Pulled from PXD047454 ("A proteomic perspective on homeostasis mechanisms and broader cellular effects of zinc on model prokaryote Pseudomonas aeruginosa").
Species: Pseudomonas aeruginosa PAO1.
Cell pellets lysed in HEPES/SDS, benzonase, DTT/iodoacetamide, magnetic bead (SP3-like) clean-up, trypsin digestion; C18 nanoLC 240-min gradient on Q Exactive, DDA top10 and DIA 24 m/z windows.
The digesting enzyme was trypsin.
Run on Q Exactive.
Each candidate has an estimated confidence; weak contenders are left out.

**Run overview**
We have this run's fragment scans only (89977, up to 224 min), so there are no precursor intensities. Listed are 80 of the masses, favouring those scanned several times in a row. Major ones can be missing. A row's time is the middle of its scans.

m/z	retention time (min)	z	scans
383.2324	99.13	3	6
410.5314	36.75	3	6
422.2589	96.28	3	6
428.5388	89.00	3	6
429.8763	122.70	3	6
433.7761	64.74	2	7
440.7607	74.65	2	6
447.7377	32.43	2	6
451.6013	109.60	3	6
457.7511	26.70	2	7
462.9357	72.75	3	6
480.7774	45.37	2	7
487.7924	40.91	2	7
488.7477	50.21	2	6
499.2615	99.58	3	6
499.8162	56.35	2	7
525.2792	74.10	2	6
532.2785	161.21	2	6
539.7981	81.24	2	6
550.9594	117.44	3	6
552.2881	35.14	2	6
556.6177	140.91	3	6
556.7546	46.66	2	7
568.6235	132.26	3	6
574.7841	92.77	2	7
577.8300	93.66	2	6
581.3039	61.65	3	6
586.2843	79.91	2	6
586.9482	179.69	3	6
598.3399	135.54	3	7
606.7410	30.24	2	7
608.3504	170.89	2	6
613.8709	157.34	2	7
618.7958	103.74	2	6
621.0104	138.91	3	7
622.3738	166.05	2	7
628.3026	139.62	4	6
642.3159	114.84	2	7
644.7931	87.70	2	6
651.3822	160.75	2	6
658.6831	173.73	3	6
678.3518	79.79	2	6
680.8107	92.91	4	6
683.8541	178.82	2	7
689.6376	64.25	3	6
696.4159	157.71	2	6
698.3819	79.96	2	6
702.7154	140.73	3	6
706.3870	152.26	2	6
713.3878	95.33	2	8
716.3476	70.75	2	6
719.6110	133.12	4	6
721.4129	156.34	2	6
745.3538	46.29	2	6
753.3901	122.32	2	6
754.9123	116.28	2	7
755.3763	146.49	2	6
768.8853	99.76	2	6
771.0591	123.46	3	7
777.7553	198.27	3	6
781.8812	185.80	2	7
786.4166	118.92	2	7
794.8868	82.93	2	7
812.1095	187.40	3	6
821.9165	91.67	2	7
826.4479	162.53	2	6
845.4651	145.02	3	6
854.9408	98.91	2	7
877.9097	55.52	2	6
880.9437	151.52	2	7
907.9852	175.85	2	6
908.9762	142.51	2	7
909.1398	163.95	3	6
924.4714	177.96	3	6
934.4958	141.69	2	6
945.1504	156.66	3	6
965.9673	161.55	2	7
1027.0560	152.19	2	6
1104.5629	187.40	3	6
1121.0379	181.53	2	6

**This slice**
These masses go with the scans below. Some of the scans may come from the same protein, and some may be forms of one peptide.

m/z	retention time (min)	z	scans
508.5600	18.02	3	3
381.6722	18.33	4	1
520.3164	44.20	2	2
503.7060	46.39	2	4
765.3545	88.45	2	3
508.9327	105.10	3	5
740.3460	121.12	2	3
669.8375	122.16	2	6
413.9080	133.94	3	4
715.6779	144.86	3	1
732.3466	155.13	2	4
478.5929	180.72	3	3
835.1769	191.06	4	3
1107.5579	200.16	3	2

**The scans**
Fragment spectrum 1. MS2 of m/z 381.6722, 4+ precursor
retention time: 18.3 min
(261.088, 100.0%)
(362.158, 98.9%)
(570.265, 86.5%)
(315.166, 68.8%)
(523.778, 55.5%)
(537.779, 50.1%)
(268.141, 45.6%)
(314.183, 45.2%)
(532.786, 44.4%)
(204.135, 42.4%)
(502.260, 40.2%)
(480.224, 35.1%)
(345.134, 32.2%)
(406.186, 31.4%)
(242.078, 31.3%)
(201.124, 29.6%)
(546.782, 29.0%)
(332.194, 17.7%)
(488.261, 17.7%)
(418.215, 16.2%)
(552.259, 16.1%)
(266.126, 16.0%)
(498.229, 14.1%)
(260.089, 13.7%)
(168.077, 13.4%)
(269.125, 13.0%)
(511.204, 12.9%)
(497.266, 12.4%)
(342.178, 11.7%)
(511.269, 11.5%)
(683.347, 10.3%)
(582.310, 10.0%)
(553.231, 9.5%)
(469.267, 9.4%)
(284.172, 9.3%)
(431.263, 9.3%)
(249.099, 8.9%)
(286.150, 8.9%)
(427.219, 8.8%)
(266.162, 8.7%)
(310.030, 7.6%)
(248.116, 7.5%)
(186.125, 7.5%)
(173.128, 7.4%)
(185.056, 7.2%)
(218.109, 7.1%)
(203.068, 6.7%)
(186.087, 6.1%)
Marked peaks:
* 284.172 = y2 +HK
* 570.265 = y5 +GDN
* 683.347 = y6 +I
* 342.178 = y6++
* 266.126 = b2 +HQ
* 511.204 = b4 +NM
* 266.162 = y2-H2O
* 552.259 = y5-H2O
* 553.231 = y5-NH3
* 498.229 = y10-H2O++
* 248.116 = b2-H2O
* 249.099 = b2-NH3
* 362.158 = b3-H2O
* 242.078 = int GSD-H2O
* 260.089 = int GSD
Peptide: HQNMAGSDIGDNHK 90%
Source protein: Isocitrate lyase (PA2634, Q9I0K4)

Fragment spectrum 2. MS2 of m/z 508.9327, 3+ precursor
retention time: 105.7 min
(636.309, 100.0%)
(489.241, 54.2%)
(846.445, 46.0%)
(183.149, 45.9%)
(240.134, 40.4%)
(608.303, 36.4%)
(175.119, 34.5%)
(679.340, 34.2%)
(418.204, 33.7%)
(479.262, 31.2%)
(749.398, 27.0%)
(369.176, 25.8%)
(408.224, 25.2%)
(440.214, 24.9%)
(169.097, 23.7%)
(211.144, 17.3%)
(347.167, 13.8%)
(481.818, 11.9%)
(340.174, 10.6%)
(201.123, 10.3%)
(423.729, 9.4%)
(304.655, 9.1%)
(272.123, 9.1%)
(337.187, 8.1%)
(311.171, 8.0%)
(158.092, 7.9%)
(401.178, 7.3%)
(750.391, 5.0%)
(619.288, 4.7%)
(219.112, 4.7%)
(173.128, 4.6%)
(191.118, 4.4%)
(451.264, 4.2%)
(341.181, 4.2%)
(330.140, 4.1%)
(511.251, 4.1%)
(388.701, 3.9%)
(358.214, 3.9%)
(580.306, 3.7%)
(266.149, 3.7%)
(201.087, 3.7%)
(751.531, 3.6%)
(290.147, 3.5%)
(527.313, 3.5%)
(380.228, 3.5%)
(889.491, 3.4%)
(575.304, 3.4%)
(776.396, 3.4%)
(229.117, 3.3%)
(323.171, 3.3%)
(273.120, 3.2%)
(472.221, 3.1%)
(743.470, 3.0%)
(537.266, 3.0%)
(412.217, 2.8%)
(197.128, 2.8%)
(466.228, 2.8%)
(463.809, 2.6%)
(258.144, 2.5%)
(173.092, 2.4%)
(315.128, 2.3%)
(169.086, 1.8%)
Marked peaks:
* 175.119 = y1 +R
* 290.147 = y2 +D
* 347.167 = y3 +G
* 418.204 = y4 +A
* 489.241 = y5 +A
* 636.309 = y6 +F
* 749.398 = y7 +I
* 846.445 = y8 +P
* 423.729 = y8++
* 169.097 = b2 +PA
* 240.134 = b3 +A
* 337.187 = b4 +P
* 408.224 = b5 +A
* 479.262 = b6 +A
* 608.303 = b7 +E
* 679.340 = b8 +A
* 776.396 = b9 +P
* 158.092 = y1-NH3
* 273.120 = y2-NH3
* 330.140 = y3-NH3
* 401.178 = y4-NH3
* 619.288 = y6-NH3
* 380.228 = a5
* 451.264 = a6
* 580.306 = a7
* 173.092 = int AE-CO
* 183.149 = int PI-CO
* 191.118 = int FA-CO
* 201.087 = int AE
* 211.144 = int PI
* 219.112 = int FA
* 272.123 = int AAE
* 311.171 = int AAPA
* 315.128 = int AAGD
* 358.214 = int PIF
* 369.176 = int PAAE
* 440.214 = int PAAEA
* 537.266 = int PAAEAP
Peptide: PAAPAAEAPIFAAGDR 90%
Source protein: Dihydrolipoyllysine-residue succinyltransferase component of 2-oxoglutarate dehydrogenase complex (sucB, Q9I3D2)

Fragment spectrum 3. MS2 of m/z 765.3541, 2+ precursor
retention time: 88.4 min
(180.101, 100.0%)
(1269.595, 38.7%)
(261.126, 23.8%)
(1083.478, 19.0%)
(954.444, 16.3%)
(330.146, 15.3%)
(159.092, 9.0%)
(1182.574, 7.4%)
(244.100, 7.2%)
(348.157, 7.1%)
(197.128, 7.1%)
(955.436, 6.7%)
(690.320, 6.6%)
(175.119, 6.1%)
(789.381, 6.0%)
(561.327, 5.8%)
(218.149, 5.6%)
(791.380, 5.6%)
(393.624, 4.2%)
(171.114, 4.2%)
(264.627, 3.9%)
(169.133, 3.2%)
Marked peaks:
* 218.149 = y2 +AK
* 561.327 = y5 +TEL
* 791.380 = y7 +DD
* 954.444 = y8 +Y
* 1083.478 = y9 +E
* 1182.574 = y10 +V
* 1269.595 = y11 +S
* 261.126 = b2 +LM(ox)
* 348.157 = b3 +S
* 197.128 = b2-CH4SO
* 330.146 = b3-H2O
Peptide: LM(ox)SVEYDDTELAK 99%
Source protein: Isocitrate lyase (PA2634, Q9I0K4)

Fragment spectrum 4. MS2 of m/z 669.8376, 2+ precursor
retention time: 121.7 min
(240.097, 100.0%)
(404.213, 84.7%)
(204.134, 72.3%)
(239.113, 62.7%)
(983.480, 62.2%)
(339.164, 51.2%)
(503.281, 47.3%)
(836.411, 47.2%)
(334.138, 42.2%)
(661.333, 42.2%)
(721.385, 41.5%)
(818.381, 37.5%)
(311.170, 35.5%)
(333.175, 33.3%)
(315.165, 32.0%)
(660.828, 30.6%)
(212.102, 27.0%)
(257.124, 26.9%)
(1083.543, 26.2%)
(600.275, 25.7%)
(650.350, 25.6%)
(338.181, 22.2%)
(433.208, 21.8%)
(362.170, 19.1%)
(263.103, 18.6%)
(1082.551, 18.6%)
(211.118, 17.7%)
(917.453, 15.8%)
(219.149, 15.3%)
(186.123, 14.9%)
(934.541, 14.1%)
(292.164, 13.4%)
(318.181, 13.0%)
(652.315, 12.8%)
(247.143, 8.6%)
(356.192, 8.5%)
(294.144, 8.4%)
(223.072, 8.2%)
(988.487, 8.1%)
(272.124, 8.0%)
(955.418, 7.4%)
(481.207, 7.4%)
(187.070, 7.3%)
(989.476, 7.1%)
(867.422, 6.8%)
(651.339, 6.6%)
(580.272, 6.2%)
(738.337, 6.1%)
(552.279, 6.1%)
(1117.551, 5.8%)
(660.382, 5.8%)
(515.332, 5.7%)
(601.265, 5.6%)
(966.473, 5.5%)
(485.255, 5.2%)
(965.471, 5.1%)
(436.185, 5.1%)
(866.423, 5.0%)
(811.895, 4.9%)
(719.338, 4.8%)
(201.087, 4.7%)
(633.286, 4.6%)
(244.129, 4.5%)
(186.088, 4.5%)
Marked peaks:
* 204.134 = y2 +GK
* 333.175 = y3 +E
* 404.213 = y4 +A
* 503.281 = y5 +V
* 650.350 = y6 +F
* 721.385 = y7 +A
* 836.411 = y8 +D
* 983.480 = y9 +F
* 1082.551 = y10 +V
* 257.124 = b2 +QQ
* 356.192 = b3 +V
* 186.123 = y2-H2O
* 315.165 = y3-H2O
* 965.471 = y9-H2O
* 239.113 = b2-H2O
* 240.097 = b2-NH3
* 338.181 = b3-H2O
* 339.164 = b3-NH3
* 600.275 = b5-H2O
* 601.265 = b5-NH3
* 818.381 = b7-H2O
* 917.453 = b8-H2O
* 988.487 = b9-H2O
* 989.476 = b9-NH3
* 660.828 = p-H2O++
* 187.070 = int DA
* 201.087 = int AE
* 219.149 = int VF-CO
* 247.143 = int VF
* 263.103 = int FD
* 318.181 = int AFV
* 334.138 = int FDA
* 362.170 = int VFD
* 433.208 = int VFDA
* 481.207 = int FDAF
* 661.333 = p-H2O++ iso1
* 966.473 = y9-H2O iso1
Peptide: QQVFDAFVAEGK 99%
Source protein: Isocitrate lyase (PA2634, Q9I0K4)

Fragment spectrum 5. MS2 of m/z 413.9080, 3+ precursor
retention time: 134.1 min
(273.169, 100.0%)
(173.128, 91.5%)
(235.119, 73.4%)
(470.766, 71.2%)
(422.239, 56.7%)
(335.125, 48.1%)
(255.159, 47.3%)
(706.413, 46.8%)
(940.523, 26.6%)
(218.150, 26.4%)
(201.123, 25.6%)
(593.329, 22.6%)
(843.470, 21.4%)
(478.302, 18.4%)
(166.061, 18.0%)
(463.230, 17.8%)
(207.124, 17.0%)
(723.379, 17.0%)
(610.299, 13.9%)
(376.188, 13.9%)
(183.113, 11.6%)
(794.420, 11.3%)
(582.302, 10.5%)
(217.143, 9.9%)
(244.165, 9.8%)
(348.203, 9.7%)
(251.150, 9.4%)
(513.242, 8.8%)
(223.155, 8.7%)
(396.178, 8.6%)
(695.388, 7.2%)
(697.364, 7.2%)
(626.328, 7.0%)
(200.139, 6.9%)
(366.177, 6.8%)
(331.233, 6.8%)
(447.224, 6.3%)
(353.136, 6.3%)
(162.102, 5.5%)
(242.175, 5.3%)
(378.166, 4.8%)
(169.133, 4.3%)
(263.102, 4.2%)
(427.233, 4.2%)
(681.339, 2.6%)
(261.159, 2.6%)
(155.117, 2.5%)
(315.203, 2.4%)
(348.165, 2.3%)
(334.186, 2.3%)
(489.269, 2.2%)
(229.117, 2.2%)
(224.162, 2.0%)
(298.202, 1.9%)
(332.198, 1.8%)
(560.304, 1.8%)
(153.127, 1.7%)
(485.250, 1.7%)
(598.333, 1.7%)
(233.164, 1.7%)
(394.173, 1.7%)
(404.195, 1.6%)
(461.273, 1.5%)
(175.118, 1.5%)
Marked peaks:
* 218.150 = y2 +AK
* 331.233 = y3 +L
* 478.302 = y4 +F
* 593.329 = y5 +D
* 706.413 = y6 +I
* 843.470 = y7 +H
* 422.239 = y7++
* 940.523 = y8 +P
* 470.766 = y8++
* 201.123 = b2 +VT
* 200.139 = y2-H2O
* 461.273 = y4-NH3
* 183.113 = b2-H2O
* 173.128 = a2
* 207.124 = int PH-CO
* 223.155 = int HI-CO
* 229.117 = int ID
* 233.164 = int FL-CO
* 235.119 = int PH
* 251.150 = int HI
* 261.159 = int FL
* 263.102 = int DF
* 332.198 = int FLA
* 334.186 = int VPH
* 348.203 = int PHI
* 366.177 = int HID
* 376.188 = int IDF
* 447.224 = int DFLA
* 463.230 = int PHID
* 489.269 = int IDFL
* 513.242 = int HIDF
* 610.299 = int PHIDF
* 723.379 = int PHIDFL
Peptide: VTVPHIDFLAK 99%
Source protein: Isocitrate lyase (PA2634, Q9I0K4)

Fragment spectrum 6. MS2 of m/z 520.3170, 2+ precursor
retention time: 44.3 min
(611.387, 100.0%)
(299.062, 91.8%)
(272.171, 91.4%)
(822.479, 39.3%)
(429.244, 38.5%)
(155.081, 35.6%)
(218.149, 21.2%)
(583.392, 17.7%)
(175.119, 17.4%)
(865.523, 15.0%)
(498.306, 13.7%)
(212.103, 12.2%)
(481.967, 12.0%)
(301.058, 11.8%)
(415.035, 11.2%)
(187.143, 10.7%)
Marked peaks:
* 218.149 = y2 +AK
* 429.244 = y4 +PN
* 498.306 = b4
* 611.387 = b5 +I
* 822.479 = b7 +PN
* 583.392 = a5
Peptide: IREVIPNAK 90%
Source protein: Isocitrate lyase (PA2634, Q9I0K4)

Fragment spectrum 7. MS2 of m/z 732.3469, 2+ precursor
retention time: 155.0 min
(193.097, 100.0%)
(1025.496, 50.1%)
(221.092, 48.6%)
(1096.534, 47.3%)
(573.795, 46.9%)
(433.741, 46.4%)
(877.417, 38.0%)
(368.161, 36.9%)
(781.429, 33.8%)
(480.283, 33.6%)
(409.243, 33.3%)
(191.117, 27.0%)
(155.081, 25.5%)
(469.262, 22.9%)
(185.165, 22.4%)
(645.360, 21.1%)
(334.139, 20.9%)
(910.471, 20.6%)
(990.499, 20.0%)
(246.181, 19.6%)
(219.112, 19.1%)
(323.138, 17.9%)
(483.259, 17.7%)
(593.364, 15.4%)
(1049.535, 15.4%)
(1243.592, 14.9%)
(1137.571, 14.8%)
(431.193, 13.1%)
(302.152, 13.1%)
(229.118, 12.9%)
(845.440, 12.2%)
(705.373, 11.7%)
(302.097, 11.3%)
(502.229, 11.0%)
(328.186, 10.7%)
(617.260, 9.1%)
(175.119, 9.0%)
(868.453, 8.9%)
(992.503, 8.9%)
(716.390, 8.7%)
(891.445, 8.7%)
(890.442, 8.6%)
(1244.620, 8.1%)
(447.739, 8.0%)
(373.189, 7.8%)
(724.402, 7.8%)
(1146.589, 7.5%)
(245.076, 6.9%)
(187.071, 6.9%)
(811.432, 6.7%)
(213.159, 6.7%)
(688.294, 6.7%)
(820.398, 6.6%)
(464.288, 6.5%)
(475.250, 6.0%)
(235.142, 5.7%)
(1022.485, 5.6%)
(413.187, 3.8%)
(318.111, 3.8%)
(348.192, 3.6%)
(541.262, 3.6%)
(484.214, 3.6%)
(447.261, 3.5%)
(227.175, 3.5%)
Marked peaks:
* 246.181 = y2 +VK
* 409.243 = y3 +Y
* 480.283 = y4 +A
* 593.364 = y5 +L
* 724.402 = y6 +M
* 781.429 = y7 +G
* 910.471 = y8 +E
* 1025.496 = y9 +D
* 1096.534 = y10 +A
* 1243.592 = y11 +F
* 221.092 = b2 +GY
* 368.161 = b3 +F
* 193.097 = a2
* 187.071 = int AD
* 191.117 = int FA-CO
* 219.112 = int FA
* 245.076 = int DE
* 302.097 = int DEG
* 302.152 = int GML
* 318.111 = int EGM
* 334.139 = int FAD
* 348.192 = int LAY
* 373.189 = int GMLA
* 431.193 = int EGML
* 447.261 = int LAYV
Peptide: GYFADEGMLAYVK 99%
Source protein: Isocitrate lyase (PA2634, Q9I0K4)

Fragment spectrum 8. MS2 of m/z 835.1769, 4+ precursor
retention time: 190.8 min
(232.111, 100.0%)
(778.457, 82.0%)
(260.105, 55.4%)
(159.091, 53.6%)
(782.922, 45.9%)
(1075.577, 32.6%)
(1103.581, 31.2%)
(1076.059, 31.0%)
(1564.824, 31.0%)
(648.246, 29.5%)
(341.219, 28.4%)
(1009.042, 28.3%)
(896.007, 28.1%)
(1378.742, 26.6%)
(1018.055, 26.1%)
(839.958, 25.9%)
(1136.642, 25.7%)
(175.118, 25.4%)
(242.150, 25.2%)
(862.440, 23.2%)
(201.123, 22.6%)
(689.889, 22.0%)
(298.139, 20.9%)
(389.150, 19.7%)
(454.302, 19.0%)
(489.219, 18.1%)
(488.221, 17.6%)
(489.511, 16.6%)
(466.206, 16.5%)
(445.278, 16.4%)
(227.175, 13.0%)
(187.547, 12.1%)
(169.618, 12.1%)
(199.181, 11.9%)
Marked peaks:
* 445.278 = y4
* 778.457 = y7 +PHV
* 1136.642 = y10 +TEK
* 1378.742 = y12 +IE
* 689.889 = y12++
* 1564.824 = y13 +W
* 782.922 = y13++
* 896.007 = y15++ +LL
* 260.105 = b2 +C(cam)V
* 488.221 = b4 +LD
* 648.246 = b5 +C(cam)
* 1009.042 = y18-NH3++
* 232.111 = a2
* 199.181 = int LL-CO
* 201.123 = int SL
* 227.175 = int LL
* 242.150 = int LQ
* 389.150 = int LDC(cam)
* 159.091 = immonium W
Peptide: C(cam)VLDC(cam)ITSLQNGADLLWIETEKPHVGQIK 90%
Source protein: Isocitrate lyase (PA2634, Q9I0K4)

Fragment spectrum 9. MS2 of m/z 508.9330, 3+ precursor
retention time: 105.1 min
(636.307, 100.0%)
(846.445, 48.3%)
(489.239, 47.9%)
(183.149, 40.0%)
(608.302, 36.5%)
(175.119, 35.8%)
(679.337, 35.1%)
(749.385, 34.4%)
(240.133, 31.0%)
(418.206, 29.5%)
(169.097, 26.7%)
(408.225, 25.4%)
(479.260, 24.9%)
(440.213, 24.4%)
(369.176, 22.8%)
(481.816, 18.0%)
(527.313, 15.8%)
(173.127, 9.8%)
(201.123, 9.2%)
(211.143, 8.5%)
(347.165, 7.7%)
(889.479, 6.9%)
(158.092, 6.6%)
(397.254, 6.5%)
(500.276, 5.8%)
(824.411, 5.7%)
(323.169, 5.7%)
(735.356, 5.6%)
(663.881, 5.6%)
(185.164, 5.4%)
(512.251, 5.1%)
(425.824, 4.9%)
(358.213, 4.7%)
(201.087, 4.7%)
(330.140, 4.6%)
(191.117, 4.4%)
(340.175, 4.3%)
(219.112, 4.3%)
The same precursor as scan 2. The peaks in common include that scan's b8, y1, y3, y4, y5, y6, y7 and y8.
Marked peaks:
* 175.119 = y1 +R
* 347.165 = y3 +GD
* 418.206 = y4 +A
* 489.239 = y5 +A
* 636.307 = y6 +F
* 749.385 = y7 +I
* 846.445 = y8 +P
* 169.097 = b2 +PA
* 240.133 = b3 +A
* 408.225 = b5 +PA
* 479.260 = b6 +A
* 608.302 = b7 +E
* 679.337 = b8 +A
* 889.479 = b10 +PI
* 158.092 = y1-NH3
* 330.140 = y3-NH3
* 183.149 = int PI-CO
* 191.117 = int FA-CO
* 201.087 = int AE
* 211.143 = int PI
* 219.112 = int FA
* 358.213 = int PIF
* 369.176 = int PAAE
* 440.213 = int PAAEA
Peptide: PAAPAAEAPIFAAGDR 90%
Source protein: Dihydrolipoyllysine-residue succinyltransferase component of 2-oxoglutarate dehydrogenase complex (sucB, Q9I3D2)

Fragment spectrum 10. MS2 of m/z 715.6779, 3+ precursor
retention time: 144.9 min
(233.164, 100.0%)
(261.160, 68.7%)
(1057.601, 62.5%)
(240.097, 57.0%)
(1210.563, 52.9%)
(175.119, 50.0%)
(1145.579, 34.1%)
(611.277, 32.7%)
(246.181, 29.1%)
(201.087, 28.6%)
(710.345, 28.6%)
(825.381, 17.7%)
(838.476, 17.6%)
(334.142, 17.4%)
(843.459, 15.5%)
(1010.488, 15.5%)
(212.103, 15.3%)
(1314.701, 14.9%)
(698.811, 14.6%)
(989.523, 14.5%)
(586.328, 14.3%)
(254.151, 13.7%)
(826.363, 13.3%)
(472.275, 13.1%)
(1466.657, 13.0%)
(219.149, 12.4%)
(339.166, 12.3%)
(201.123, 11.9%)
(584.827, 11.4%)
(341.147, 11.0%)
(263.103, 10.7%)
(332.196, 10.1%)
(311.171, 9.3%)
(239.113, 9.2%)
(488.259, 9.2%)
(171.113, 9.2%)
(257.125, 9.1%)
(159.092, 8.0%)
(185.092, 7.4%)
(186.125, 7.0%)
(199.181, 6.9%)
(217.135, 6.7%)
Relative to scan 4, the neutral mass is about 806.35 Da heavier. The peaks in common include scan 4's b2. Shifted by that mass: that scan's y2 to 1010.488 (y9 here), y4 to 1210.563 (y11 here).
Marked peaks:
* 175.119 = y1 +R
* 611.277 = y5
* 710.345 = y6 +V
* 825.381 = y7 +D
* 1010.488 = y9 +GK
* 1210.563 = y11 +AE
* 257.125 = b2 +QQ
* 239.113 = b2-H2O
* 240.097 = b2-NH3
* 339.166 = b3-NH3
Peptide: QQVFDAFVAEGKDVSAYDR 90%
Source protein: Isocitrate lyase (PA2634, Q9I0K4)
Probable second peptide in the scan: FLAEASLVEQPFVKNPEVK [z=3] - y2 246.181, b2 261.160, b3 332.196, y4 472.275, y9 1057.601, y11 1314.701

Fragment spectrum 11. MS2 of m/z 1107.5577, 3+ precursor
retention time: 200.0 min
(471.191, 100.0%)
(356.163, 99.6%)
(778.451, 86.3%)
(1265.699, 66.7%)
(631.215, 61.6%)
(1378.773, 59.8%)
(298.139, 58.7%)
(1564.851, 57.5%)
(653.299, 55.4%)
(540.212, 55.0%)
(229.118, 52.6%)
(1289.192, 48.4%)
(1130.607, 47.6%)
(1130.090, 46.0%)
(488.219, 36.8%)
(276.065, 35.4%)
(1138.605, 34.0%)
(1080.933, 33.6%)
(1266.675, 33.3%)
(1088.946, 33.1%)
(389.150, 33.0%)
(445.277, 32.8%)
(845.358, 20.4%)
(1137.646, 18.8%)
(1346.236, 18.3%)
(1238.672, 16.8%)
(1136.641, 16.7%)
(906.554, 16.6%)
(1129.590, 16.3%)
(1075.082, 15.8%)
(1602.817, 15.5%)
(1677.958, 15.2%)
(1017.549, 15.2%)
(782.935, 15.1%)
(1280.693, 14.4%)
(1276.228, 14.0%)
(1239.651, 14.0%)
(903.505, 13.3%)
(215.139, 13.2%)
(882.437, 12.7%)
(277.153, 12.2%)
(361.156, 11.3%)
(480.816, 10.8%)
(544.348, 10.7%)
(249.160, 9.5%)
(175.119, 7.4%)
Relative to scan 8, the neutral mass is about 17.03 Da lighter. Shared peaks include scan 8's y4, y7, y10, y13 and y13++. Shifted by that mass: that scan's b4 to 471.191, b5 to 631.215.
Marked peaks:
* 445.277 = y4
* 544.348 = y5 +V
* 778.451 = y7 +PH
* 906.554 = y8 +K
* 1136.641 = y10 +TE
* 1265.699 = y11 +E
* 1378.773 = y12 +I
* 1564.851 = y13 +W
* 782.935 = y13++
* 1677.958 = y14 +L
* 1017.549 = y18++
* 1138.605 = y20++ +QN
* 1238.672 = y22++ +SL
* 1289.192 = y23++ +T
* 356.163 = b3 +C(pyrocam)VL
* 471.191 = b4 +D
* 631.215 = b5 +C(cam)
* 845.358 = b7 +IT
* 1129.590 = y20-H2O++
* 1130.090 = y20-NH3++
* 1280.693 = y23-NH3++
* 215.139 = int IT
* 229.118 = int LD
* 276.065 = int DC(cam)
* 389.150 = int LDC(cam)
* 488.219 = int VLDC(cam)
* 1137.646 = y10 iso1
Peptide: C(pyrocam)VLDC(cam)ITSLQNGADLLWIETEKPHVGQIK 70%
Source protein: Isocitrate lyase (PA2634, Q9I0K4), if the peptide is right

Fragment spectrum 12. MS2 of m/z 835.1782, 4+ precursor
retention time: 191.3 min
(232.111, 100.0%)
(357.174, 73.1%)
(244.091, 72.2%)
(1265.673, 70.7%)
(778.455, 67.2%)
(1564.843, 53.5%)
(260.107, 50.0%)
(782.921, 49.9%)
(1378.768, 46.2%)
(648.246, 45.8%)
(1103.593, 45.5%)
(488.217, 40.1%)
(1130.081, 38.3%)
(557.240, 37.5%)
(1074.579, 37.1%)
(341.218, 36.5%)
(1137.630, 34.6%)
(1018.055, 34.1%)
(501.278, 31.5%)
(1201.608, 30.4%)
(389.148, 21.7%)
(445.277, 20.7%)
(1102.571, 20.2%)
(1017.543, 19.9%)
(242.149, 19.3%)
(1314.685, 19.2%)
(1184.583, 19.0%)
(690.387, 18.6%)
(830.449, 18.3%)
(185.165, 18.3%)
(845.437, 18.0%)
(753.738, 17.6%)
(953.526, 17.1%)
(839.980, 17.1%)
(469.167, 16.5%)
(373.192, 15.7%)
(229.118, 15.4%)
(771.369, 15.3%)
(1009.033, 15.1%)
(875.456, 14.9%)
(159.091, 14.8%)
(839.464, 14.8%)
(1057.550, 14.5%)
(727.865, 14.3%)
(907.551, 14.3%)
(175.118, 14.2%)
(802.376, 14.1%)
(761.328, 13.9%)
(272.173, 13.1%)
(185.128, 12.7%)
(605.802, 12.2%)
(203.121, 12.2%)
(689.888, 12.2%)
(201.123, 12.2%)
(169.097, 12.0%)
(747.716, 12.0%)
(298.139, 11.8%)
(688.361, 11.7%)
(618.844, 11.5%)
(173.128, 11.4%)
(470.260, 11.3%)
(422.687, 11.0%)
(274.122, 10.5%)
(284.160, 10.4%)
The same precursor as scan 8. Shared peaks include scan 8's b4, b5, y4, y7, y12, y12++, y13 and y13++.
Marked peaks:
* 445.277 = y4
* 778.455 = y7 +PHV
* 1265.673 = y11
* 1378.768 = y12 +I
* 689.888 = y12++
* 1564.843 = y13 +W
* 782.921 = y13++
* 839.464 = y14++ +L
* 953.526 = y16++ +DL
* 1017.543 = y18++ +GA
* 1074.579 = y19++ +N
* 260.107 = b2 +C(cam)V
* 373.192 = b3 +L
* 488.217 = b4 +D
* 648.246 = b5 +C(cam)
* 761.328 = b6 +I
* 1009.033 = y18-NH3++
* 1130.081 = y20-NH3++
* 232.111 = a2
* 173.128 = int SL-CO
* 201.123 = int SL
* 229.118 = int LD
* 242.149 = int LQ
* 274.122 = int C(cam)I
* 389.148 = int LDC(cam)
* 159.091 = immonium W
* 690.387 = y12++ iso1
Peptide: C(cam)VLDC(cam)ITSLQNGADLLWIETEKPHVGQIK 99%
Source protein: Isocitrate lyase (PA2634, Q9I0K4)
Probable second peptide in the scan: DQLIQDIAEAIDAQK [z=2] - b2 244.091, b3 357.174, b4 470.260, y8 845.437, y11 1201.608, y12 1314.685

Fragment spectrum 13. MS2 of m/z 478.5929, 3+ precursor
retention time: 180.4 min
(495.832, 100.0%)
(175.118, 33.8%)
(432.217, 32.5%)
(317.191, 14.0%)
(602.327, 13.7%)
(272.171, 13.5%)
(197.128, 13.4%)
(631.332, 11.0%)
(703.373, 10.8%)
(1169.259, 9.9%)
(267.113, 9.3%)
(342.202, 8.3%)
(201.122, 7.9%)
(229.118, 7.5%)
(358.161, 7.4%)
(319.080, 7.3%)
Marked peaks:
* 175.118 = y1 +R
* 317.191 = y3 +AA
* 432.217 = y4 +D
* 602.327 = y6 +GL
* 703.373 = y7 +T
* 358.161 = b3 +ELD
* 342.202 = int LDL
Peptide: ELDLLFTGLDAAR 99%
Source protein: Isocitrate lyase (PA2634, Q9I0K4)

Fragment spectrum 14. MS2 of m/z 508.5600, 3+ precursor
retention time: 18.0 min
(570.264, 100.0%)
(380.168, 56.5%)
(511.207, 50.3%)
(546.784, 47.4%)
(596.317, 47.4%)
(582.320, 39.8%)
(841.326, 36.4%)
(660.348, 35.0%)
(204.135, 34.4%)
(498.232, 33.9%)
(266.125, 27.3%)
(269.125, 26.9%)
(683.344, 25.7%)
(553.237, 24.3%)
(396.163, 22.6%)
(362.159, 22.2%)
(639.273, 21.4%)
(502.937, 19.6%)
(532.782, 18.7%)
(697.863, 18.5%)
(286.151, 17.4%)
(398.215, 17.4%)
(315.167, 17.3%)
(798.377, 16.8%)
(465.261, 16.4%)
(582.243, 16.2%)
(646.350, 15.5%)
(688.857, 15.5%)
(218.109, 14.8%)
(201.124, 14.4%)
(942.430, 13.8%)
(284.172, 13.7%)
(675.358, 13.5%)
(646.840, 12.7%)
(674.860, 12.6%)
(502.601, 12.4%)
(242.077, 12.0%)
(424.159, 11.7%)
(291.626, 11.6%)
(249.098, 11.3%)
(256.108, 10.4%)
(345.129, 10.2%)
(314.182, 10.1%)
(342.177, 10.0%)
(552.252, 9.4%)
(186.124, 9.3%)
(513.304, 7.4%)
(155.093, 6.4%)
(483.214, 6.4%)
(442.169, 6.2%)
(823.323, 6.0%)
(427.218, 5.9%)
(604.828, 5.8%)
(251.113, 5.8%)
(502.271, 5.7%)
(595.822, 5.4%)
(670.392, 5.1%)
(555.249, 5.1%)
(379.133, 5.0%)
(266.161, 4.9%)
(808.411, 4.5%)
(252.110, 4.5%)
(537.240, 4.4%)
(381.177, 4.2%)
The same neutral mass as scan 1, in a different charge state and at about the same time. The peaks in common include that scan's b2, b4, y2, y5, y6 and y6++.
Marked peaks:
* 284.172 = y2 +HK
* 398.215 = y3 +N
* 570.264 = y5 +GD
* 683.344 = y6 +I
* 342.177 = y6++
* 798.377 = y7 +D
* 942.430 = y9 +GS
* 266.125 = b2 +HQ
* 380.168 = b3 +N
* 511.207 = b4 +M
* 256.108 = b4++
* 582.243 = b5 +A
* 291.626 = b5++
* 639.273 = b6 +G
* 841.326 = b8 +SD
* 266.161 = y2-H2O
* 552.252 = y5-H2O
* 553.237 = y5-NH3
* 498.232 = y10-H2O++
* 249.098 = b2-NH3
* 362.159 = b3-H2O
* 823.323 = b8-H2O
* 483.214 = a4
* 252.110 = int NH
* 424.159 = int GDNH
Peptide: HQNMAGSDIGDNHK 99%
Source protein: Isocitrate lyase (PA2634, Q9I0K4)

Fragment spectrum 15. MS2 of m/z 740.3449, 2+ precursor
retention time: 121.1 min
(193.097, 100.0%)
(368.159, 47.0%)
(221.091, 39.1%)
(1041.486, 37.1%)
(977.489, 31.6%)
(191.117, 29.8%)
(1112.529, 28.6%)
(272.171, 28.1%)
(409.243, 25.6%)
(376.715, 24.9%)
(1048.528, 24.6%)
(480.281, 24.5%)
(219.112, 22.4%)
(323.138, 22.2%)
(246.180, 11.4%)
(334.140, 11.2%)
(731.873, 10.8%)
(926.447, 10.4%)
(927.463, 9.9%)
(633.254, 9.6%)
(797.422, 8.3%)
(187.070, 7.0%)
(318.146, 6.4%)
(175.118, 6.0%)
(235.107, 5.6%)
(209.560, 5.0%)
Against scan 7, the neutral mass is about 16.00 Da heavier. Shared peaks include that scan's b2, b3, y2, y3 and y4. Shifted by that mass: that scan's y7 to 797.422, y9 to 1041.486, y10 to 1112.529.
Marked peaks:
* 246.180 = y2 +VK
* 409.243 = y3 +Y
* 480.281 = y4 +A
* 797.422 = y7 +GM(ox)L
* 1041.486 = y9 +DE
* 1112.529 = y10 +A
* 221.091 = b2 +GY
* 368.159 = b3 +F
* 977.489 = y9-CH4SO
* 1048.528 = y10-CH4SO
* 193.097 = a2
* 187.070 = int AD
* 191.117 = int FA-CO
* 219.112 = int FA
* 235.107 = int AY
* 318.146 = int GM(ox)L
* 334.140 = int FAD
Peptide: GYFADEGM(ox)LAYVK 99%
Source protein: Isocitrate lyase (PA2634, Q9I0K4)

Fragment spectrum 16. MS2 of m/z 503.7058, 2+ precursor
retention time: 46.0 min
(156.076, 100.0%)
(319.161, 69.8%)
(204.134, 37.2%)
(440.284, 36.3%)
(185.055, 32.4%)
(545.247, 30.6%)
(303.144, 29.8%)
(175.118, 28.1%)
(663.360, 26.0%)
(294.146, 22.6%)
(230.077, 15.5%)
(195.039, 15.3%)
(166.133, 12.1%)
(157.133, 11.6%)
Marked peaks:
* 156.076 = y1 +H
* 303.144 = y2 +F
* 545.247 = y4 +NQ
* 230.077 = b2 +DN
Peptide: DNTMNQFH 99%
Source protein: Isocitrate lyase (PA2634, Q9I0K4)

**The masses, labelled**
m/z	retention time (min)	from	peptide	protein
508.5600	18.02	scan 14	HQNMAGSDIGDNHK	PA2634
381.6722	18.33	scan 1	HQNMAGSDIGDNHK	PA2634
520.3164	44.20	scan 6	IREVIPNAK	PA2634
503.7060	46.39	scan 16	DNTMNQFH	PA2634
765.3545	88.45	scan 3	LM(ox)SVEYDDTELAK	PA2634
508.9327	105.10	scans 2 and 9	PAAPAAEAPIFAAGDR	sucB
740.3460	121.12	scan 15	GYFADEGM(ox)LAYVK	PA2634
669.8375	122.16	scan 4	QQVFDAFVAEGK	PA2634
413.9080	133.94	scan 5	VTVPHIDFLAK	PA2634
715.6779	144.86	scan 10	QQVFDAFVAEGKDVSAYDR	PA2634
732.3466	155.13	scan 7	GYFADEGMLAYVK	PA2634
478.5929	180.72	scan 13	ELDLLFTGLDAAR	PA2634
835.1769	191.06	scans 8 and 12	C(cam)VLDC(cam)ITSLQNGADLLWIETEKPHVGQIK	PA2634
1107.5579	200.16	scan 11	C(pyrocam)VLDC(cam)ITSLQNGADLLWIETEKPHVGQIK (uncertain)	PA2634, if the peptide is right

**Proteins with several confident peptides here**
- Scans 1, 3, 4, 5, 6, 7, 8, 10, 12, 13, 14, 15 and 16: 10 peptides of Isocitrate lyase (PA2634, Q9I0K4). These scans cover residues 144-156, 229-239, 334-362, 368-376, 393-411, 414-426, 468-480, 496-509 and 524-531 of its 531 residues. Scan 11 may belong here too.